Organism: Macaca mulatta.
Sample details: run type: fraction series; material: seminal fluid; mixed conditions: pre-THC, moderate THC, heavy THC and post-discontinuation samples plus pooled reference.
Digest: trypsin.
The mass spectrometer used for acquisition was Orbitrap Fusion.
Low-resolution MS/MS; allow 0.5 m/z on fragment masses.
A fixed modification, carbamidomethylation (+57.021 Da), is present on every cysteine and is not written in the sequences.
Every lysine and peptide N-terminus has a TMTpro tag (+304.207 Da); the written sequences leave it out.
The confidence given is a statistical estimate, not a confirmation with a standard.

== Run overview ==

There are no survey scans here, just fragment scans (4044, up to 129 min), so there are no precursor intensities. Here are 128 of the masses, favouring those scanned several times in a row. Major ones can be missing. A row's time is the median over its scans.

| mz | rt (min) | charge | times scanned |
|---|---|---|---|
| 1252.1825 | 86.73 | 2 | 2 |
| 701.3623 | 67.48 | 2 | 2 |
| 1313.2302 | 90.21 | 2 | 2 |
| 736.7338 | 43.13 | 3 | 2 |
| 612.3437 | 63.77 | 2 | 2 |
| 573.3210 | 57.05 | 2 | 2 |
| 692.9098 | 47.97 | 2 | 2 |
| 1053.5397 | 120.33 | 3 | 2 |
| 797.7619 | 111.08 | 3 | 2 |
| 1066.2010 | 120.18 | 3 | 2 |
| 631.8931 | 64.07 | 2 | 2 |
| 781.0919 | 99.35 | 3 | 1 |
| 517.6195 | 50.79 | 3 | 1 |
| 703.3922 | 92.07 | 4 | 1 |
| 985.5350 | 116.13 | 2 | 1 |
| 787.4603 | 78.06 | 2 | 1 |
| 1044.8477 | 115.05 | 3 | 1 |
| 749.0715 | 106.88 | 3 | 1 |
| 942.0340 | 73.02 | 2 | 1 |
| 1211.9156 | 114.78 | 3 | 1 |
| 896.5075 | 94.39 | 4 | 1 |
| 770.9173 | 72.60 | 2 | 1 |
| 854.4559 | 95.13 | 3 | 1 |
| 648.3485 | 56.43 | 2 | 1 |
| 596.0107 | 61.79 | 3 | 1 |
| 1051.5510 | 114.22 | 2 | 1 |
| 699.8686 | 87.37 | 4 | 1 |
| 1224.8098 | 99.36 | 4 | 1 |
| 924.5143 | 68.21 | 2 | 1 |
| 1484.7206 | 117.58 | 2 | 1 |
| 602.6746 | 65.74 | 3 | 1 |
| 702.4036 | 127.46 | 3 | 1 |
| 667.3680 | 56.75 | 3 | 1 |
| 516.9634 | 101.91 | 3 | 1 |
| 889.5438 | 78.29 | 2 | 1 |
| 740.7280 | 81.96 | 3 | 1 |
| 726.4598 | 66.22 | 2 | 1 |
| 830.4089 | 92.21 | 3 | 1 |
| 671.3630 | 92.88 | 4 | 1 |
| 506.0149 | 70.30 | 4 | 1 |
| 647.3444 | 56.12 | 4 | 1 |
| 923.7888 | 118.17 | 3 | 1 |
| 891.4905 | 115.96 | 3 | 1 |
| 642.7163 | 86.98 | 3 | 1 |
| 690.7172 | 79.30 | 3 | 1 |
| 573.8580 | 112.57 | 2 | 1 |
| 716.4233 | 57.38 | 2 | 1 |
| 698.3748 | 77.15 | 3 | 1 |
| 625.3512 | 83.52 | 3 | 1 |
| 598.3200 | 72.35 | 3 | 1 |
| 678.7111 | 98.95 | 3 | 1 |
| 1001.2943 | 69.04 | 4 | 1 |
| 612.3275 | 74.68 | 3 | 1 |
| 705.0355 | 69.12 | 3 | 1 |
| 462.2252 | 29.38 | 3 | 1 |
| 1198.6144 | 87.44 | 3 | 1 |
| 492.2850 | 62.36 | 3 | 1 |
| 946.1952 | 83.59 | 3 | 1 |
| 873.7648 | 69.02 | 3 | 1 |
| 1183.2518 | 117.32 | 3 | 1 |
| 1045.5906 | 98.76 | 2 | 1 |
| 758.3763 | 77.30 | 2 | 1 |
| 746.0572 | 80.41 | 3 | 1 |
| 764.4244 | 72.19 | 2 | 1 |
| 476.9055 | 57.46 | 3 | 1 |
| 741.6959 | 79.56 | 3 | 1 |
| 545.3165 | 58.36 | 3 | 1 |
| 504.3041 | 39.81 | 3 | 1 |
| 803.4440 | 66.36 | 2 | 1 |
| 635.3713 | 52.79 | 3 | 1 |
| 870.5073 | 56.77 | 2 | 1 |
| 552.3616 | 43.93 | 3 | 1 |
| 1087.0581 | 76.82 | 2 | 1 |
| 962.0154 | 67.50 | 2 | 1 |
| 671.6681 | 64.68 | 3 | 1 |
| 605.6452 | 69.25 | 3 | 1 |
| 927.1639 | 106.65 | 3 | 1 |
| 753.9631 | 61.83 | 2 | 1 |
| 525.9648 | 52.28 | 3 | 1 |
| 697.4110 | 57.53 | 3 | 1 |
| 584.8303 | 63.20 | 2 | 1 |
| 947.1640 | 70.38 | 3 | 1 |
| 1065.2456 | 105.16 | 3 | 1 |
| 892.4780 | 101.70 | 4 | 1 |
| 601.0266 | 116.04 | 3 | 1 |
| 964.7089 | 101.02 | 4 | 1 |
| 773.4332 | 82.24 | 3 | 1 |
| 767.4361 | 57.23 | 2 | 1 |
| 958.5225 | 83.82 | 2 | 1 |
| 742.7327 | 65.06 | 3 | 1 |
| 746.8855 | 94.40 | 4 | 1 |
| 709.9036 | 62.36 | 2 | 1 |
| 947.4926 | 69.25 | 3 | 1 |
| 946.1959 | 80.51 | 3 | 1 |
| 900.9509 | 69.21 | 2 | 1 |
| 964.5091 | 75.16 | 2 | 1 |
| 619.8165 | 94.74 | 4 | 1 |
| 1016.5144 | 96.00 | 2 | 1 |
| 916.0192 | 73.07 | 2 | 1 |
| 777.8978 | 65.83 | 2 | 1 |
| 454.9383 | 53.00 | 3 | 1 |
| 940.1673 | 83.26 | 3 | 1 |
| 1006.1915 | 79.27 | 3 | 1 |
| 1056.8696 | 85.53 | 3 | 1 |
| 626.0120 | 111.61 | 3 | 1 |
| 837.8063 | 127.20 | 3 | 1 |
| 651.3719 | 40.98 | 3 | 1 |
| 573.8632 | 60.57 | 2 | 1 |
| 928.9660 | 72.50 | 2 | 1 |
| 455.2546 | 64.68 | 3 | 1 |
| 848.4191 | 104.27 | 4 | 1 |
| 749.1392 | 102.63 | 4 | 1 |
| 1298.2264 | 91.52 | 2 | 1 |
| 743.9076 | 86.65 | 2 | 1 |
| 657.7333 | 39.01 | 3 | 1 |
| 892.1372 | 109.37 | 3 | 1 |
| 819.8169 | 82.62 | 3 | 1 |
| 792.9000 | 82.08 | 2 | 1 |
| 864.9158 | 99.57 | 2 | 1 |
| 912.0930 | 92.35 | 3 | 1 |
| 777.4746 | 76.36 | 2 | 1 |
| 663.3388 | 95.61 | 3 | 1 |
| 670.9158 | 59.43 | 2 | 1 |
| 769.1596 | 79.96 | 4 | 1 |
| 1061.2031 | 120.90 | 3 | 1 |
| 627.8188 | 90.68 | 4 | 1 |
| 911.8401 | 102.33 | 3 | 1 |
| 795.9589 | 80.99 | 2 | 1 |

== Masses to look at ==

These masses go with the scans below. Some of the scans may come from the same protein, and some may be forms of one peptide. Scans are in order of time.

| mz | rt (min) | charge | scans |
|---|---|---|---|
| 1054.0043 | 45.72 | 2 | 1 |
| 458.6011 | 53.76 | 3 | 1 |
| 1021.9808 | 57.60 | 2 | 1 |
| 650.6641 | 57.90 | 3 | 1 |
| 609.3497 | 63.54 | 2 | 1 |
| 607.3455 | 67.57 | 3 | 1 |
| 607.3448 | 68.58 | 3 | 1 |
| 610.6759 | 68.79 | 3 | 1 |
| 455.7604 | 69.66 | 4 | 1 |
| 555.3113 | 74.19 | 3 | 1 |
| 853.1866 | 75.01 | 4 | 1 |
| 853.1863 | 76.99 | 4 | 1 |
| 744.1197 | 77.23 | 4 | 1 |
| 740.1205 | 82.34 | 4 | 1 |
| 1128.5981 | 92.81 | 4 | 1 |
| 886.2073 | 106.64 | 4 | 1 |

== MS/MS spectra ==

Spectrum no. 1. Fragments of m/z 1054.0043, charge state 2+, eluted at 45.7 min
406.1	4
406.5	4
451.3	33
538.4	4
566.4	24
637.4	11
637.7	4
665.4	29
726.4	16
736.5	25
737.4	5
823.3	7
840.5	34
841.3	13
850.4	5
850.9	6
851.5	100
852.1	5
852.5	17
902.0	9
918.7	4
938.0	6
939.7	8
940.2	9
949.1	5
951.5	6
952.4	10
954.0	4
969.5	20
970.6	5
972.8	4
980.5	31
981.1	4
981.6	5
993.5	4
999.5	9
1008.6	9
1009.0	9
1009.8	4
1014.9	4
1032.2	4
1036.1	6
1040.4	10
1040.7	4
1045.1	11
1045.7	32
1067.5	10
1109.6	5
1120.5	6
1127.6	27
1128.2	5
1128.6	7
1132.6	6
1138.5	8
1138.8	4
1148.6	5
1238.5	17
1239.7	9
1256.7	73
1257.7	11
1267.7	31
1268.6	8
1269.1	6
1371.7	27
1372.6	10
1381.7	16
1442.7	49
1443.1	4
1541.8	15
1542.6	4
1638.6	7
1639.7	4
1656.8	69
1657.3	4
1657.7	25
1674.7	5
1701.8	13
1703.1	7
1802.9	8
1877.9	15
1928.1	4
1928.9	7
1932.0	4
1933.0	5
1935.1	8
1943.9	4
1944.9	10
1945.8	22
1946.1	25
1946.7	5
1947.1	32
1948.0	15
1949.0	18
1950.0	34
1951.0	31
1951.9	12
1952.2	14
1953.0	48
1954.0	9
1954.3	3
Rank 1: TCVADESAENCDK (firm, 99%)
What each peak is: 451.3: y1, 538.4: a2, 566.4: b2 or y2, 637.4: a3, 665.4: b3, 726.4: y3, 736.5: b4, 737.4: b4 isotope, 840.5: y4, 841.3: y4 isotope, 851.5: b5, 951.5: y5-H2O, 969.5: y5, 970.6: y5 isotope, 980.5: b6, 1040.4: y6, 1045.1: precursor-H2O++, 1067.5: b7, 1109.6: y7-H2O, 1120.5: b8-H2O, 1127.6: y7, 1138.5: b8, 1256.7: y8, 1257.7: y8 isotope, 1267.7: b9, 1268.6: b9 isotope, 1371.7: y9, 1372.6: y9 isotope, 1381.7: b10, 1442.7: y10, 1541.8: y11, 1542.6: y11 isotope, 1656.8: b12, 1701.8: y12

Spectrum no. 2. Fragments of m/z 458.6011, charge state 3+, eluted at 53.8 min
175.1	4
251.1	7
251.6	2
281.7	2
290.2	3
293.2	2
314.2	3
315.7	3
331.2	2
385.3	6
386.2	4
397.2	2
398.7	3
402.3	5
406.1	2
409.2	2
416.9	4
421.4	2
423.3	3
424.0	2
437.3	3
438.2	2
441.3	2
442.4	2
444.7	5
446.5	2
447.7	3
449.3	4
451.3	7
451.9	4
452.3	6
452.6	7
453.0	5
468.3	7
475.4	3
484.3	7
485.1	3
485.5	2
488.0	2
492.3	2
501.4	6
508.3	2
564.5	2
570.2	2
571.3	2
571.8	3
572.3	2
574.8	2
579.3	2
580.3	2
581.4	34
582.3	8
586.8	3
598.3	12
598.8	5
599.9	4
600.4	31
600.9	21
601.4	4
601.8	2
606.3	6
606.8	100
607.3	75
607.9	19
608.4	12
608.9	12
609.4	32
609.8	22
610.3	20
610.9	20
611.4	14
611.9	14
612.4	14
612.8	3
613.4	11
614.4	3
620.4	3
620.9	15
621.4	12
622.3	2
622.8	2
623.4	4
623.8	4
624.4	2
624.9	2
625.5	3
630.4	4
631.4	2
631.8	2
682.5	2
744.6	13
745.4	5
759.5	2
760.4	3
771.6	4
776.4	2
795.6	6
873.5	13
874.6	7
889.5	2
Rank 1: YLYEVARR (firm, 99%)
What each peak is: 175.1: y1, 402.3: y3, 468.3: b1, 501.4: y4, 581.4: b2, 582.3: b2 isotope, 600.4: b7++, 630.4: y5, 744.6: b3, 745.4: b3 isotope, 873.5: b4, 874.6: b4 isotope

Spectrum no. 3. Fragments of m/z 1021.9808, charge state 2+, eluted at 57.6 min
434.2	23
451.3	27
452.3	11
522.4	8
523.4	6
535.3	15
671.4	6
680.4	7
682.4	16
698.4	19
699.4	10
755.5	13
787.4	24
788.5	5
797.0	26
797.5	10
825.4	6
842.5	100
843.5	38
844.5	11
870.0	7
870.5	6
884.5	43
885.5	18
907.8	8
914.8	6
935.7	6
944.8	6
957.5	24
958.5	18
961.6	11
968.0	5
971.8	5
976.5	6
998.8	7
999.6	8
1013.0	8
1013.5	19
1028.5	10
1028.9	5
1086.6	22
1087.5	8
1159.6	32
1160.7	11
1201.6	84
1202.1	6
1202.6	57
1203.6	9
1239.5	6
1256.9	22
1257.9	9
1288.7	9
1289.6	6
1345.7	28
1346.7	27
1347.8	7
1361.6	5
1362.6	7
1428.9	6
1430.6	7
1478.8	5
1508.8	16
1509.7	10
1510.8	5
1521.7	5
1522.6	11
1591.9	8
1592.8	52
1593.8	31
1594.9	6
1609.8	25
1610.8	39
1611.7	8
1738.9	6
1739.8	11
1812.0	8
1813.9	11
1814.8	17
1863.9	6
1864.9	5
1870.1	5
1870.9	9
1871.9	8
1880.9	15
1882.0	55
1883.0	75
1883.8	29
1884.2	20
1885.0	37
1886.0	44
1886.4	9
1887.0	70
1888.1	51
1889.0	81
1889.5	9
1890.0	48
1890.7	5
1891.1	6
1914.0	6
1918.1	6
Rank 1: ETYGEMADCCAK (firm, 99%)
What each peak is: 434.2: b1, 451.3: y1, 452.3: y1 isotope, 522.4: y2, 535.3: b2, 680.4: b3-H2O, 682.4: y3, 698.4: b3, 699.4: b3 isotope, 755.5: b4, 825.4: y4-NH3, 842.5: y4, 843.5: y4 isotope, 884.5: b5, 885.5: b5 isotope, 957.5: y5, 958.5: y5 isotope, 1013.0: precursor-H2O++, 1028.5: y6, 1086.6: b7, 1087.5: b7 isotope, 1159.6: y7, 1160.7: y7 isotope, 1201.6: b8, 1288.7: y8, 1289.6: y8 isotope, 1345.7: y9, 1346.7: y9 isotope, 1361.6: b9, 1508.8: y10, 1509.7: y10 isotope, 1521.7: b10, 1592.8: b11, 1593.8: b11 isotope, 1609.8: y11

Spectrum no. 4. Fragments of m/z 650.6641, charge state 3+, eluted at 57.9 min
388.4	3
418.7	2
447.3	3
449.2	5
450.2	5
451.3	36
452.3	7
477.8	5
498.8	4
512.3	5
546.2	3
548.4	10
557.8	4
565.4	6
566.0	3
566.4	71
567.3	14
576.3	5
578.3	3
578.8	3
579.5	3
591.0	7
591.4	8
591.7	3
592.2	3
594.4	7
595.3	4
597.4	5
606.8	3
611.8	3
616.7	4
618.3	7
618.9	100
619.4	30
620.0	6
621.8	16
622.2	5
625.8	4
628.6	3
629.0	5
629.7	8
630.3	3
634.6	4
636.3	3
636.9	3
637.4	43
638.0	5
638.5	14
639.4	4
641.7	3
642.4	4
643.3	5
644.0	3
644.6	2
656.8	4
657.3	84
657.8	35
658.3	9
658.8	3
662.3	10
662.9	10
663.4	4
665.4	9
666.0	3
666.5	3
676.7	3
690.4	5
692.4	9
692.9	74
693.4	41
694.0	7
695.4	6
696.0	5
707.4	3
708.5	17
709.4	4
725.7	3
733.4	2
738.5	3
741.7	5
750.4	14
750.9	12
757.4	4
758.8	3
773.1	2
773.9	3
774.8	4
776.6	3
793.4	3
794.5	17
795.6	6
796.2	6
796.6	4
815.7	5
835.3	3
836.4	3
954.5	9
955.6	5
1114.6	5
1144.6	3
Rank 1: AAFAECCQAADK (firm, 99%)
What each peak is: 447.3: b2, 451.3: y1, 452.3: y1 isotope, 548.4: y2-H2O, 566.4: y2, 567.3: y2 isotope, 594.4: b3, 619.4: y3-H2O, 621.8: b8++, 637.4: y3, 657.3: b9++, 665.4: b4, 690.4: y4-H2O, 692.9: b10++, 708.5: y4, 709.4: y4 isotope, 750.4: b11++, 794.5: b5, 795.6: b5 isotope, 954.5: b6, 955.6: b6 isotope

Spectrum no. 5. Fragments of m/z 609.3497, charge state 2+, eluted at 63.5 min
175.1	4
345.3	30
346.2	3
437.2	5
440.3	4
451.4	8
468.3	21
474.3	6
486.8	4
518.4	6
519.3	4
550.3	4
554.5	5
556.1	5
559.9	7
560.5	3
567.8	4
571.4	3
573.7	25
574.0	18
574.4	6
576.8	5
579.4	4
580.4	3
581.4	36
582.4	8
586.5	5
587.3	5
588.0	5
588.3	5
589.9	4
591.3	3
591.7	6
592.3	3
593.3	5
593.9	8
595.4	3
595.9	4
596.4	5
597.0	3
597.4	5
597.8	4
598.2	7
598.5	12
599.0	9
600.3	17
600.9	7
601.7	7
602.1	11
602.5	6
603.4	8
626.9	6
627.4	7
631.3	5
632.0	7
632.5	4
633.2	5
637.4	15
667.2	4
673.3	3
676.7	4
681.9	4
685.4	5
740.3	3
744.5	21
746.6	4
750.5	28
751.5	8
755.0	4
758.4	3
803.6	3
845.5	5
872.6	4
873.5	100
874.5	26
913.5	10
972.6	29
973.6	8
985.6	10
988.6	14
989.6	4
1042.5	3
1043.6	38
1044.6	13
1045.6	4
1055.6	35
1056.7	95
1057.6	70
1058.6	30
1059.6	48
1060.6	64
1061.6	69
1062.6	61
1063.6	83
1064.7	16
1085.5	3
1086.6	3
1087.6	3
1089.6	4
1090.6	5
Compared with scan 2, this peptide measures about 156.10 Da lighter. The peaks in common include scan 2's b1, b2, b3, b4 and y1. Shifted by that mass: that scan's y4 to 345.3 (y3 here), y5 to 474.3 (y4 here).
Rank 1: YLYEVAR (firm, 99%)
What each peak is: 175.1: y1, 345.3: y3, 440.3: a1, 468.3: b1, 474.3: y4, 581.4: b2, 582.4: b2 isotope, 600.3: precursor-H2O++, 637.4: y5, 744.5: b3, 750.5: y6, 751.5: y6 isotope, 845.5: a4, 873.5: b4, 874.5: b4 isotope, 972.6: b5, 973.6: b5 isotope, 1043.6: b6, 1044.6: b6 isotope

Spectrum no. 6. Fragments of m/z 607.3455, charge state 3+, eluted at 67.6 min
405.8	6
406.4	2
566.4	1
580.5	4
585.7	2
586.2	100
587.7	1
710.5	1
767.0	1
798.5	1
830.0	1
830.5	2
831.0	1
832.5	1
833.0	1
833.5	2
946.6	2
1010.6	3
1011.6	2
Rank 1: RHPDYSVM[Oxidation]LLLR (good, 90%)
What each peak is: 405.8: b4++, 1010.6: y8, 1011.6: y8 isotope

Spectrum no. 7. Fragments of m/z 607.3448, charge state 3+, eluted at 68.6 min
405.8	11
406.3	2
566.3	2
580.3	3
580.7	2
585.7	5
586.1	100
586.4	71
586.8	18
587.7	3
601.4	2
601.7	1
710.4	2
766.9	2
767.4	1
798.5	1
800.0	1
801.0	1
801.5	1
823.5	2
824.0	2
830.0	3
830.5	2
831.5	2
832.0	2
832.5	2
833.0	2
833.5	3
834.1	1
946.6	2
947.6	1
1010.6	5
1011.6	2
Rank 1: RHPDYSVM[Oxidation]LLLR (good, 90%)
What each peak is: 405.8: b4++, 601.4: precursor-H2O+++, 830.5: y7-NH3, 1010.6: y8, 1011.6: y8 isotope

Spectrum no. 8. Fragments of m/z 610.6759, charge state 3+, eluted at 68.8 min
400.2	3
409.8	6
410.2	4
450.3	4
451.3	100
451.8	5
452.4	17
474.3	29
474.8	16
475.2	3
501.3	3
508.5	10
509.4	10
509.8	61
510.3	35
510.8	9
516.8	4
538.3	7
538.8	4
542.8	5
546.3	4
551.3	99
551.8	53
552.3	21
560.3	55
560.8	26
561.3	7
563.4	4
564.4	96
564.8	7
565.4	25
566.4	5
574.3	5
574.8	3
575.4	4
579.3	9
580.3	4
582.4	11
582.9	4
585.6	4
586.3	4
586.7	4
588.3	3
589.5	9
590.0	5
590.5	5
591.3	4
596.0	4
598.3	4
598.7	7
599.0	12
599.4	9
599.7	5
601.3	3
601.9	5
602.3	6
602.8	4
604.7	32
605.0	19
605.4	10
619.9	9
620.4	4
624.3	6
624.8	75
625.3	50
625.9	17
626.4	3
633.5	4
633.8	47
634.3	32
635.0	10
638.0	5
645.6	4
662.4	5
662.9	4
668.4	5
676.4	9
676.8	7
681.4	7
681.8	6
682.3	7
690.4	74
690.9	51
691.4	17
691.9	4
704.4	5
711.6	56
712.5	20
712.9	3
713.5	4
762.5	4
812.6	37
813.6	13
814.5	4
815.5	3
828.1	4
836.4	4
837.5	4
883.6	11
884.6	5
Rank 1: FHDNEATFLK (firm, 99%)
What each peak is: 451.3: y1, 474.3: b5++, 509.8: b6++, 560.3: b7++, 564.4: y2, 589.5: b2, 605.0: precursor-H2O+++, 633.8: b8++, 676.4: a3, 704.4: b3, 711.6: y3, 712.5: y3 isotope, 812.6: y4, 813.6: y4 isotope, 883.6: y5, 884.6: y5 isotope

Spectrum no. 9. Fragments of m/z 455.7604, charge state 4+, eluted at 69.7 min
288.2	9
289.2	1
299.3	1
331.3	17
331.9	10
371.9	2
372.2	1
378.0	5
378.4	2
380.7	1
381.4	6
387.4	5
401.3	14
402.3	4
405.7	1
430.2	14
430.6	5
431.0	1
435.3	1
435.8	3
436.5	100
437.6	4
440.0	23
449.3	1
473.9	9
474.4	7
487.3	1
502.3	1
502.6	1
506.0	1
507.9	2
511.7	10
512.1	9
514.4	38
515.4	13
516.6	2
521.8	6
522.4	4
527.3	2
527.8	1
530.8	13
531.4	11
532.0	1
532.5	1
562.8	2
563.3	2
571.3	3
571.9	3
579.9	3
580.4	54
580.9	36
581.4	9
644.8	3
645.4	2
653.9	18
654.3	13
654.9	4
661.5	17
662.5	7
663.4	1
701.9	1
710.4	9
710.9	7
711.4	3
Rank 1: RHPDYSVM[Oxidation]LLLR (firm, 99%)
What each peak is: 288.2: y2, 331.3: y5++, 401.3: y3, 402.3: y3 isotope, 436.5: b8+++, 514.4: y4, 515.4: y4 isotope, 530.8: b6++, 580.4: b7++, 653.9: b8++, 661.5: y5, 662.5: y5 isotope, 710.4: b9++

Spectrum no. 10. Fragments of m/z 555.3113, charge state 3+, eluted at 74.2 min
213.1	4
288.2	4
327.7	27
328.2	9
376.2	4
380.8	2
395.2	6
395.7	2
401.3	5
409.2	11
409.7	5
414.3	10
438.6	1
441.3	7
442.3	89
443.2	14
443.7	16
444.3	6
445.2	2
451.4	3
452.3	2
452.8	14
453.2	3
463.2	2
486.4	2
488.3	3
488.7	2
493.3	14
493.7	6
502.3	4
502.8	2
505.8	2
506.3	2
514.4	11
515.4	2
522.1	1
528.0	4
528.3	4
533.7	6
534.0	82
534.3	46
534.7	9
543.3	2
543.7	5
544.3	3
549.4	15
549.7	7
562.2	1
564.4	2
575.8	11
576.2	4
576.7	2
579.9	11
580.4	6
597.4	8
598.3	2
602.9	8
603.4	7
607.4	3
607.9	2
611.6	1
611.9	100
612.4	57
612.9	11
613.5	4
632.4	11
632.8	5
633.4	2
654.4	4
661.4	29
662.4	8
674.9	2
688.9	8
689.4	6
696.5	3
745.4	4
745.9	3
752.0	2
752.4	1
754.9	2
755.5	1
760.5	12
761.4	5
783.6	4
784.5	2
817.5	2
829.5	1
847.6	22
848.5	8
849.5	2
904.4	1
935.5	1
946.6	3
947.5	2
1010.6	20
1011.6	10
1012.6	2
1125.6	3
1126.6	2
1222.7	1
Against scan 9, this peptide measures about 156.10 Da lighter. Recurring here: scan 9's y2, y3, y4 and y5. Shifted by that mass, divided by the ion's charge: scan 9's b6++ to 452.8 (b5++ here), b7++ to 502.3 (b6++ here), b8++ to 575.8 (b7++ here), b9++ to 632.4 (b8++ here).
Rank 1: HPDYSVM[Oxidation]LLLR (firm, 99%)
What each peak is: 288.2: y2, 327.7: b3++, 401.3: y3, 409.2: b4++, 414.3: a1, 442.3: b1, 443.2: b1 isotope, 443.7: b5-H2O++, 452.8: b5++, 493.3: b6-H2O++, 502.3: b6++, 505.8: y8++, 514.4: y4, 515.4: y4 isotope, 549.4: precursor-H2O+++, 575.8: b7++, 602.9: y10-H2O++, 611.9: y10++, 632.4: b8++, 654.4: b3, 661.4: y5, 662.4: y5 isotope, 688.9: b9++, 745.4: b10++, 760.5: y6, 761.4: y6 isotope, 847.6: y7, 848.5: y7 isotope, 904.4: b5, 1010.6: y8, 1011.6: y8 isotope, 1125.6: y9

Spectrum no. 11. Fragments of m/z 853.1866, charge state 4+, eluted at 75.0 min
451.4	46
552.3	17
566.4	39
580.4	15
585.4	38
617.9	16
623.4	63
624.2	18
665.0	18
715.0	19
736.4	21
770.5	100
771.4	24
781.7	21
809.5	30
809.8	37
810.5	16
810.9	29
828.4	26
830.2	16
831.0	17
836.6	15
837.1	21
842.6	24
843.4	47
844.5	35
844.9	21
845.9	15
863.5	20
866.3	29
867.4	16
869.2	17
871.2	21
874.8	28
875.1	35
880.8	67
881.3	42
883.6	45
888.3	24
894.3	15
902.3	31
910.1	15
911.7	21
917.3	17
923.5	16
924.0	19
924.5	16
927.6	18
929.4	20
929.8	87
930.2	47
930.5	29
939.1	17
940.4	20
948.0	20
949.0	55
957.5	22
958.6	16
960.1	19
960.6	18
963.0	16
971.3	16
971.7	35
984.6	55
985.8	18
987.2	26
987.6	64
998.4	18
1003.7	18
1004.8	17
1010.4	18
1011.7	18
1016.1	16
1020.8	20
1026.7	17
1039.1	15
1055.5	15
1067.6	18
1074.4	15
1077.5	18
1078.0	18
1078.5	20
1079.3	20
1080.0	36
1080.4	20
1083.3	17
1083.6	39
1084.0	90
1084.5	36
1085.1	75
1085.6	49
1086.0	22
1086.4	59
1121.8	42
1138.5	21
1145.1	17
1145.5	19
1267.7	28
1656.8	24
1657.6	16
Relative to scan 1, the neutral mass is about 1302.72 Da heavier. The peaks in common include scan 1's b4, b7, b9, b12 and y1.
Rank 1: TCVADESAENCDKSLHTLFGDK (firm, 99%)
What each peak is: 451.4: y1, 566.4: y2 or b2, 617.9: y8++ or y11-H2O+++, 623.4: y3, 624.2: y3 isotope, 736.4: b4, 770.5: y4, 809.8: b16+++, 843.4: b17+++, 880.8: b18+++, 883.6: y5, 929.8: b19+++, 949.0: y20+++ or b20+++, 984.6: y6, 985.8: y6 isotope, 1067.6: b7, 1121.8: y7, 1145.1: b15++, 1267.7: b9, 1656.8: b12, 1657.6: b12 isotope

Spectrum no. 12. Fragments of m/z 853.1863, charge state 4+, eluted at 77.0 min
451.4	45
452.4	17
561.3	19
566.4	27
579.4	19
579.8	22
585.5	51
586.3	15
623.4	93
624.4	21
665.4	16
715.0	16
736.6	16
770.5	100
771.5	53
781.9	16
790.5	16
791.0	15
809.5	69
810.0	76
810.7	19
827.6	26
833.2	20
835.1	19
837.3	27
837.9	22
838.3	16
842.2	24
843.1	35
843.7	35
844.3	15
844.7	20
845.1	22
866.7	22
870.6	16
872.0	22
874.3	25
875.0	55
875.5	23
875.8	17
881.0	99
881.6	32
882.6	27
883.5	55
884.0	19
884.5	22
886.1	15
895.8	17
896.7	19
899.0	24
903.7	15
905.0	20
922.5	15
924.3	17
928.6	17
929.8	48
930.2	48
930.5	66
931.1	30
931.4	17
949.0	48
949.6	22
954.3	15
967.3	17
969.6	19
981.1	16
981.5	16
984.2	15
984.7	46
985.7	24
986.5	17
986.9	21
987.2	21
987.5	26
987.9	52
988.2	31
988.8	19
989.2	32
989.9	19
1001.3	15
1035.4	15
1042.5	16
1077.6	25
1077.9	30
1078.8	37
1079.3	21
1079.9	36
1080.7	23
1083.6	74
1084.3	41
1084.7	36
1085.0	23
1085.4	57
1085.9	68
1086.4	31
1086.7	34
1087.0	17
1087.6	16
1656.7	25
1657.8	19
The same precursor as scan 11, but 2 min later. Recurring here: that scan's b17+++, b18+++, b19+++, y1, y3, y4, y5 and y6.
Rank 1: TCVADESAENCDKSLHTLFGDK (firm, 99%)
What each peak is: 451.4: y1, 452.4: y1 isotope, 566.4: y2 or b2, 623.4: y3, 624.4: y3 isotope, 665.4: b3, 736.6: b4, 770.5: y4, 809.5: b16+++, 843.1: b17+++, 881.0: b18+++, 883.5: y5, 930.2: b19+++, 949.0: y20+++ or b20+++, 984.7: y6, 985.7: y6 isotope, 1656.7: b12, 1657.8: b12 isotope

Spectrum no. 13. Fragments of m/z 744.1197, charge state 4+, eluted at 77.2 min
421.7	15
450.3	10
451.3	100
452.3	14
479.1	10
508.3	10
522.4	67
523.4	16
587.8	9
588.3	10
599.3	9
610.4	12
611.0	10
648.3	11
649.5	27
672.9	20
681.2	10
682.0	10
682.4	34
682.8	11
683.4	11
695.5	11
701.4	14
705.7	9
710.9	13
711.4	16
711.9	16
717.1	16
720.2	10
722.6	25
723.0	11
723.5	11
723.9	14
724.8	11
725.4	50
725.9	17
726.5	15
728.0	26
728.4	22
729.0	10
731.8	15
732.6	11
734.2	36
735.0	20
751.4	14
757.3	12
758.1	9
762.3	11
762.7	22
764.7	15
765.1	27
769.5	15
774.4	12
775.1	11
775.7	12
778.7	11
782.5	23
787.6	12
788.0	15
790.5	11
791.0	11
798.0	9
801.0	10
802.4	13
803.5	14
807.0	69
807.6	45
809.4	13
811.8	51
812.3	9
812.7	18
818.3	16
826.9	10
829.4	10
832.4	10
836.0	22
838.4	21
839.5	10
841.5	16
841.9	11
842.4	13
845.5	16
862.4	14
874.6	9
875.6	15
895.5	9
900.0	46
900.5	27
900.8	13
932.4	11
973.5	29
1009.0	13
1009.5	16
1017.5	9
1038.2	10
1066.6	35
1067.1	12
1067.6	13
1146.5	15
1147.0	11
Compared with scan 3, the neutral mass is about 930.50 Da heavier. Shared peaks include scan 3's y1, y2 and y3.
Rank 1: LCTVATLRETYGEM[Oxidation]ADCCAK (firm, 99%)
What each peak is: 451.3: y1, 452.3: y1 isotope, 522.4: y2, 523.4: y2 isotope, 682.4: y3, 725.4: b10++, 807.0: b11++, 900.0: b13++, 973.5: b14++, 1009.0: b15++, 1066.6: b16++, 1146.5: b17++

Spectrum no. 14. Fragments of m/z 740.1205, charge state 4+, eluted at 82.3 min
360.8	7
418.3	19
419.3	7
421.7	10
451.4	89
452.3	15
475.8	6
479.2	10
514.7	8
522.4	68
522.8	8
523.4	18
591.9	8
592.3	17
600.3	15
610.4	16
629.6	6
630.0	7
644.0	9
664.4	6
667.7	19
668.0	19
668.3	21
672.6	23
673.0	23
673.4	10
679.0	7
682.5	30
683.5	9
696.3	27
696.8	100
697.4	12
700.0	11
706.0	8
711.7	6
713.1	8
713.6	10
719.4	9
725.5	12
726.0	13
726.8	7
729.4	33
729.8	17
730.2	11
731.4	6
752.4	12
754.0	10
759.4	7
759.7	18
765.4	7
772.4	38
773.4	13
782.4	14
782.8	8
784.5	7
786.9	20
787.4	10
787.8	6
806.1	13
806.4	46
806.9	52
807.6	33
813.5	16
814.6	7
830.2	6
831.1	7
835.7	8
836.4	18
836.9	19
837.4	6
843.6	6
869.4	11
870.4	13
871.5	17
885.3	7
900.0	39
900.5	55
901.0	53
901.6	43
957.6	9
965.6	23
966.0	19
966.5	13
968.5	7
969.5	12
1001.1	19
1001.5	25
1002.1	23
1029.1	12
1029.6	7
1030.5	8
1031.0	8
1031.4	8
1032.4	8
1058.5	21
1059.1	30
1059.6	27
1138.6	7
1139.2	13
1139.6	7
Against scan 13, this peptide measures about 16.00 Da lighter. The peaks in common include that scan's b10++, b11++, b13++, y1, y2 and y3. Shifted by that mass, divided by the ion's charge: scan 13's b14++ to 965.6, b15++ to 1001.1, b16++ to 1058.5, b17++ to 1138.6.
Rank 1: LCTVATLRETYGEMADCCAK (firm, 99%)
What each peak is: 418.3: b1, 419.3: b1 isotope, 451.4: y1, 452.3: y1 isotope, 522.4: y2, 610.4: b8++, 682.5: y3, 683.5: y3 isotope, 725.5: b10++, 806.9: b11++, 835.7: b12++, 900.0: b13++, 957.6: y5, 965.6: b14++, 1001.1: b15++, 1058.5: b16++, 1138.6: b17++

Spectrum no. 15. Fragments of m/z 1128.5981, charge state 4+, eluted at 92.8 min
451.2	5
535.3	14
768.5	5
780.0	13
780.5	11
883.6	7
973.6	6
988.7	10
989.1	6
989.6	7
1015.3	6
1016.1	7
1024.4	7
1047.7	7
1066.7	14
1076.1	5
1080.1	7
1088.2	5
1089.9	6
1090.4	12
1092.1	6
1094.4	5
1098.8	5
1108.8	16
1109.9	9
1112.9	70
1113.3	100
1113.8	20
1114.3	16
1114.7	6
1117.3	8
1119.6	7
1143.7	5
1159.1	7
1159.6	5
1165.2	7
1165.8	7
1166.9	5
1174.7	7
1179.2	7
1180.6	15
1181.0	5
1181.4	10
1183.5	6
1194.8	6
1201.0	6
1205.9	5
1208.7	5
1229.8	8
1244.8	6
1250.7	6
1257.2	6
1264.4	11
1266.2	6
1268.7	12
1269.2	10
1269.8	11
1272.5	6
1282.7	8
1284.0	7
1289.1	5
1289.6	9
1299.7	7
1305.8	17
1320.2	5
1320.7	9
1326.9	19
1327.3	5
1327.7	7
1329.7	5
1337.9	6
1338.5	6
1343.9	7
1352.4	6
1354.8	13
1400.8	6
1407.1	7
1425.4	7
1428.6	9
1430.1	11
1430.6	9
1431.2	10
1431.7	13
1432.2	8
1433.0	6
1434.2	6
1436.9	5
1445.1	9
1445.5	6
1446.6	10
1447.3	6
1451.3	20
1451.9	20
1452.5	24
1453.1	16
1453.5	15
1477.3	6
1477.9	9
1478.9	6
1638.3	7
Rank 1: DDNPNLPPLVRPEVDVM[Oxidation]CTAFHDNEATFLKK (good, 90%)
What each peak is: 451.2: y1, 535.3: b2, 780.0: y8++, 883.6: y2, 973.6: b6, 988.7: b15++, 1143.7: y4, 1180.6: y25+++, 1244.8: y5, 1268.7: y16++ or b20-H2O++, 1445.1: y7, 1477.3: b23++

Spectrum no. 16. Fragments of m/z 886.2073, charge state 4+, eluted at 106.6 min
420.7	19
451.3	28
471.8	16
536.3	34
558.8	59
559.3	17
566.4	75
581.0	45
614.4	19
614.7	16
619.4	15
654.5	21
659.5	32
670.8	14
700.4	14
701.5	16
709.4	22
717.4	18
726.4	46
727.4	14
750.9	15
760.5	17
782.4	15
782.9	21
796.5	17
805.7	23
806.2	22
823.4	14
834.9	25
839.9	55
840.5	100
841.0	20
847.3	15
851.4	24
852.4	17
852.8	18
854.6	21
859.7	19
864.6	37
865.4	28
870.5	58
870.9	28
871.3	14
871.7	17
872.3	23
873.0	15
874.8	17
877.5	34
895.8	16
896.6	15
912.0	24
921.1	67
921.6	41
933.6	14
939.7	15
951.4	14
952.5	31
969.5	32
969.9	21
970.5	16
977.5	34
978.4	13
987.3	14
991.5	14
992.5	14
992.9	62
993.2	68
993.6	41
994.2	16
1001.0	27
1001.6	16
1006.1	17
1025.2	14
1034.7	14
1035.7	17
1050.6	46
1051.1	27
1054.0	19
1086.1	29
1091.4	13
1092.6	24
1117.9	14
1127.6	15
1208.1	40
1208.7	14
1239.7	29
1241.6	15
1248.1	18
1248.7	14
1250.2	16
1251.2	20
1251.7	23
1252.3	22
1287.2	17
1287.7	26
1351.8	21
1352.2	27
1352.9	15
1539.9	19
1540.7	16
Against scan 1, this peptide measures about 1434.81 Da heavier. Shared peaks include that scan's y1, y3, y4, y5 and y7.
Rank 1: LVNEVTEFAKTCVADESAENCDK (firm, 99%)
What each peak is: 451.3: y1, 566.4: y2, 614.4: b3-NH3, 709.4: y3-NH3, 726.4: y3, 727.4: y3 isotope, 760.5: b4, 823.4: y4-NH3, 840.5: y4, 851.4: y12++, 870.5: b10++, 921.1: b11++, 951.4: y5-H2O, 969.5: y5, 1001.0: b12++, 1050.6: b13++, 1086.1: b14++, 1127.6: y7, 1208.1: b16++, 1251.7: b17++, 1287.2: b18++, 1352.2: b19++

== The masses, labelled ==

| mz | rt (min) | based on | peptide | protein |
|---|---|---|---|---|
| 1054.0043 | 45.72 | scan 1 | TCVADESAENCDK | ALB |
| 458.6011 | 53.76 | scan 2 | YLYEVARR | ALB |
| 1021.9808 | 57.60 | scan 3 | ETYGEMADCCAK | ALB |
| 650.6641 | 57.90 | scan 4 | AAFAECCQAADK | ALB |
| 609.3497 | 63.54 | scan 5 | YLYEVAR | ALB |
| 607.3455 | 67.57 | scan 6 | RHPDYSVM[Oxidation]LLLR | ALB |
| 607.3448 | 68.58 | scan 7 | RHPDYSVM[Oxidation]LLLR | ALB |
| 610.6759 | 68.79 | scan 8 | FHDNEATFLK | ALB |
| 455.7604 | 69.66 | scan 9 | RHPDYSVM[Oxidation]LLLR | ALB |
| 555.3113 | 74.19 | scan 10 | HPDYSVM[Oxidation]LLLR | ALB |
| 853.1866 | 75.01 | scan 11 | TCVADESAENCDKSLHTLFGDK | ALB |
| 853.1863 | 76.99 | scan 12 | TCVADESAENCDKSLHTLFGDK | ALB |
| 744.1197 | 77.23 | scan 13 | LCTVATLRETYGEM[Oxidation]ADCCAK | ALB |
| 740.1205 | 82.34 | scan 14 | LCTVATLRETYGEMADCCAK | ALB |
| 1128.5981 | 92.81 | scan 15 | DDNPNLPPLVRPEVDVM[Oxidation]CTAFHDNEATFLKK | ALB |
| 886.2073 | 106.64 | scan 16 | LVNEVTEFAKTCVADESAENCDK | ALB |

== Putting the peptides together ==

- Scans 1, 2, 3, 4, 5, 6, 7, 8, 9, 10, 11, 12, 13, 14, 15 and 16: 12 peptides of Albumin (ALB, Q28522). These scans cover residues 58-109, 123-161, 179-190 and 353-364 of its 600 residues.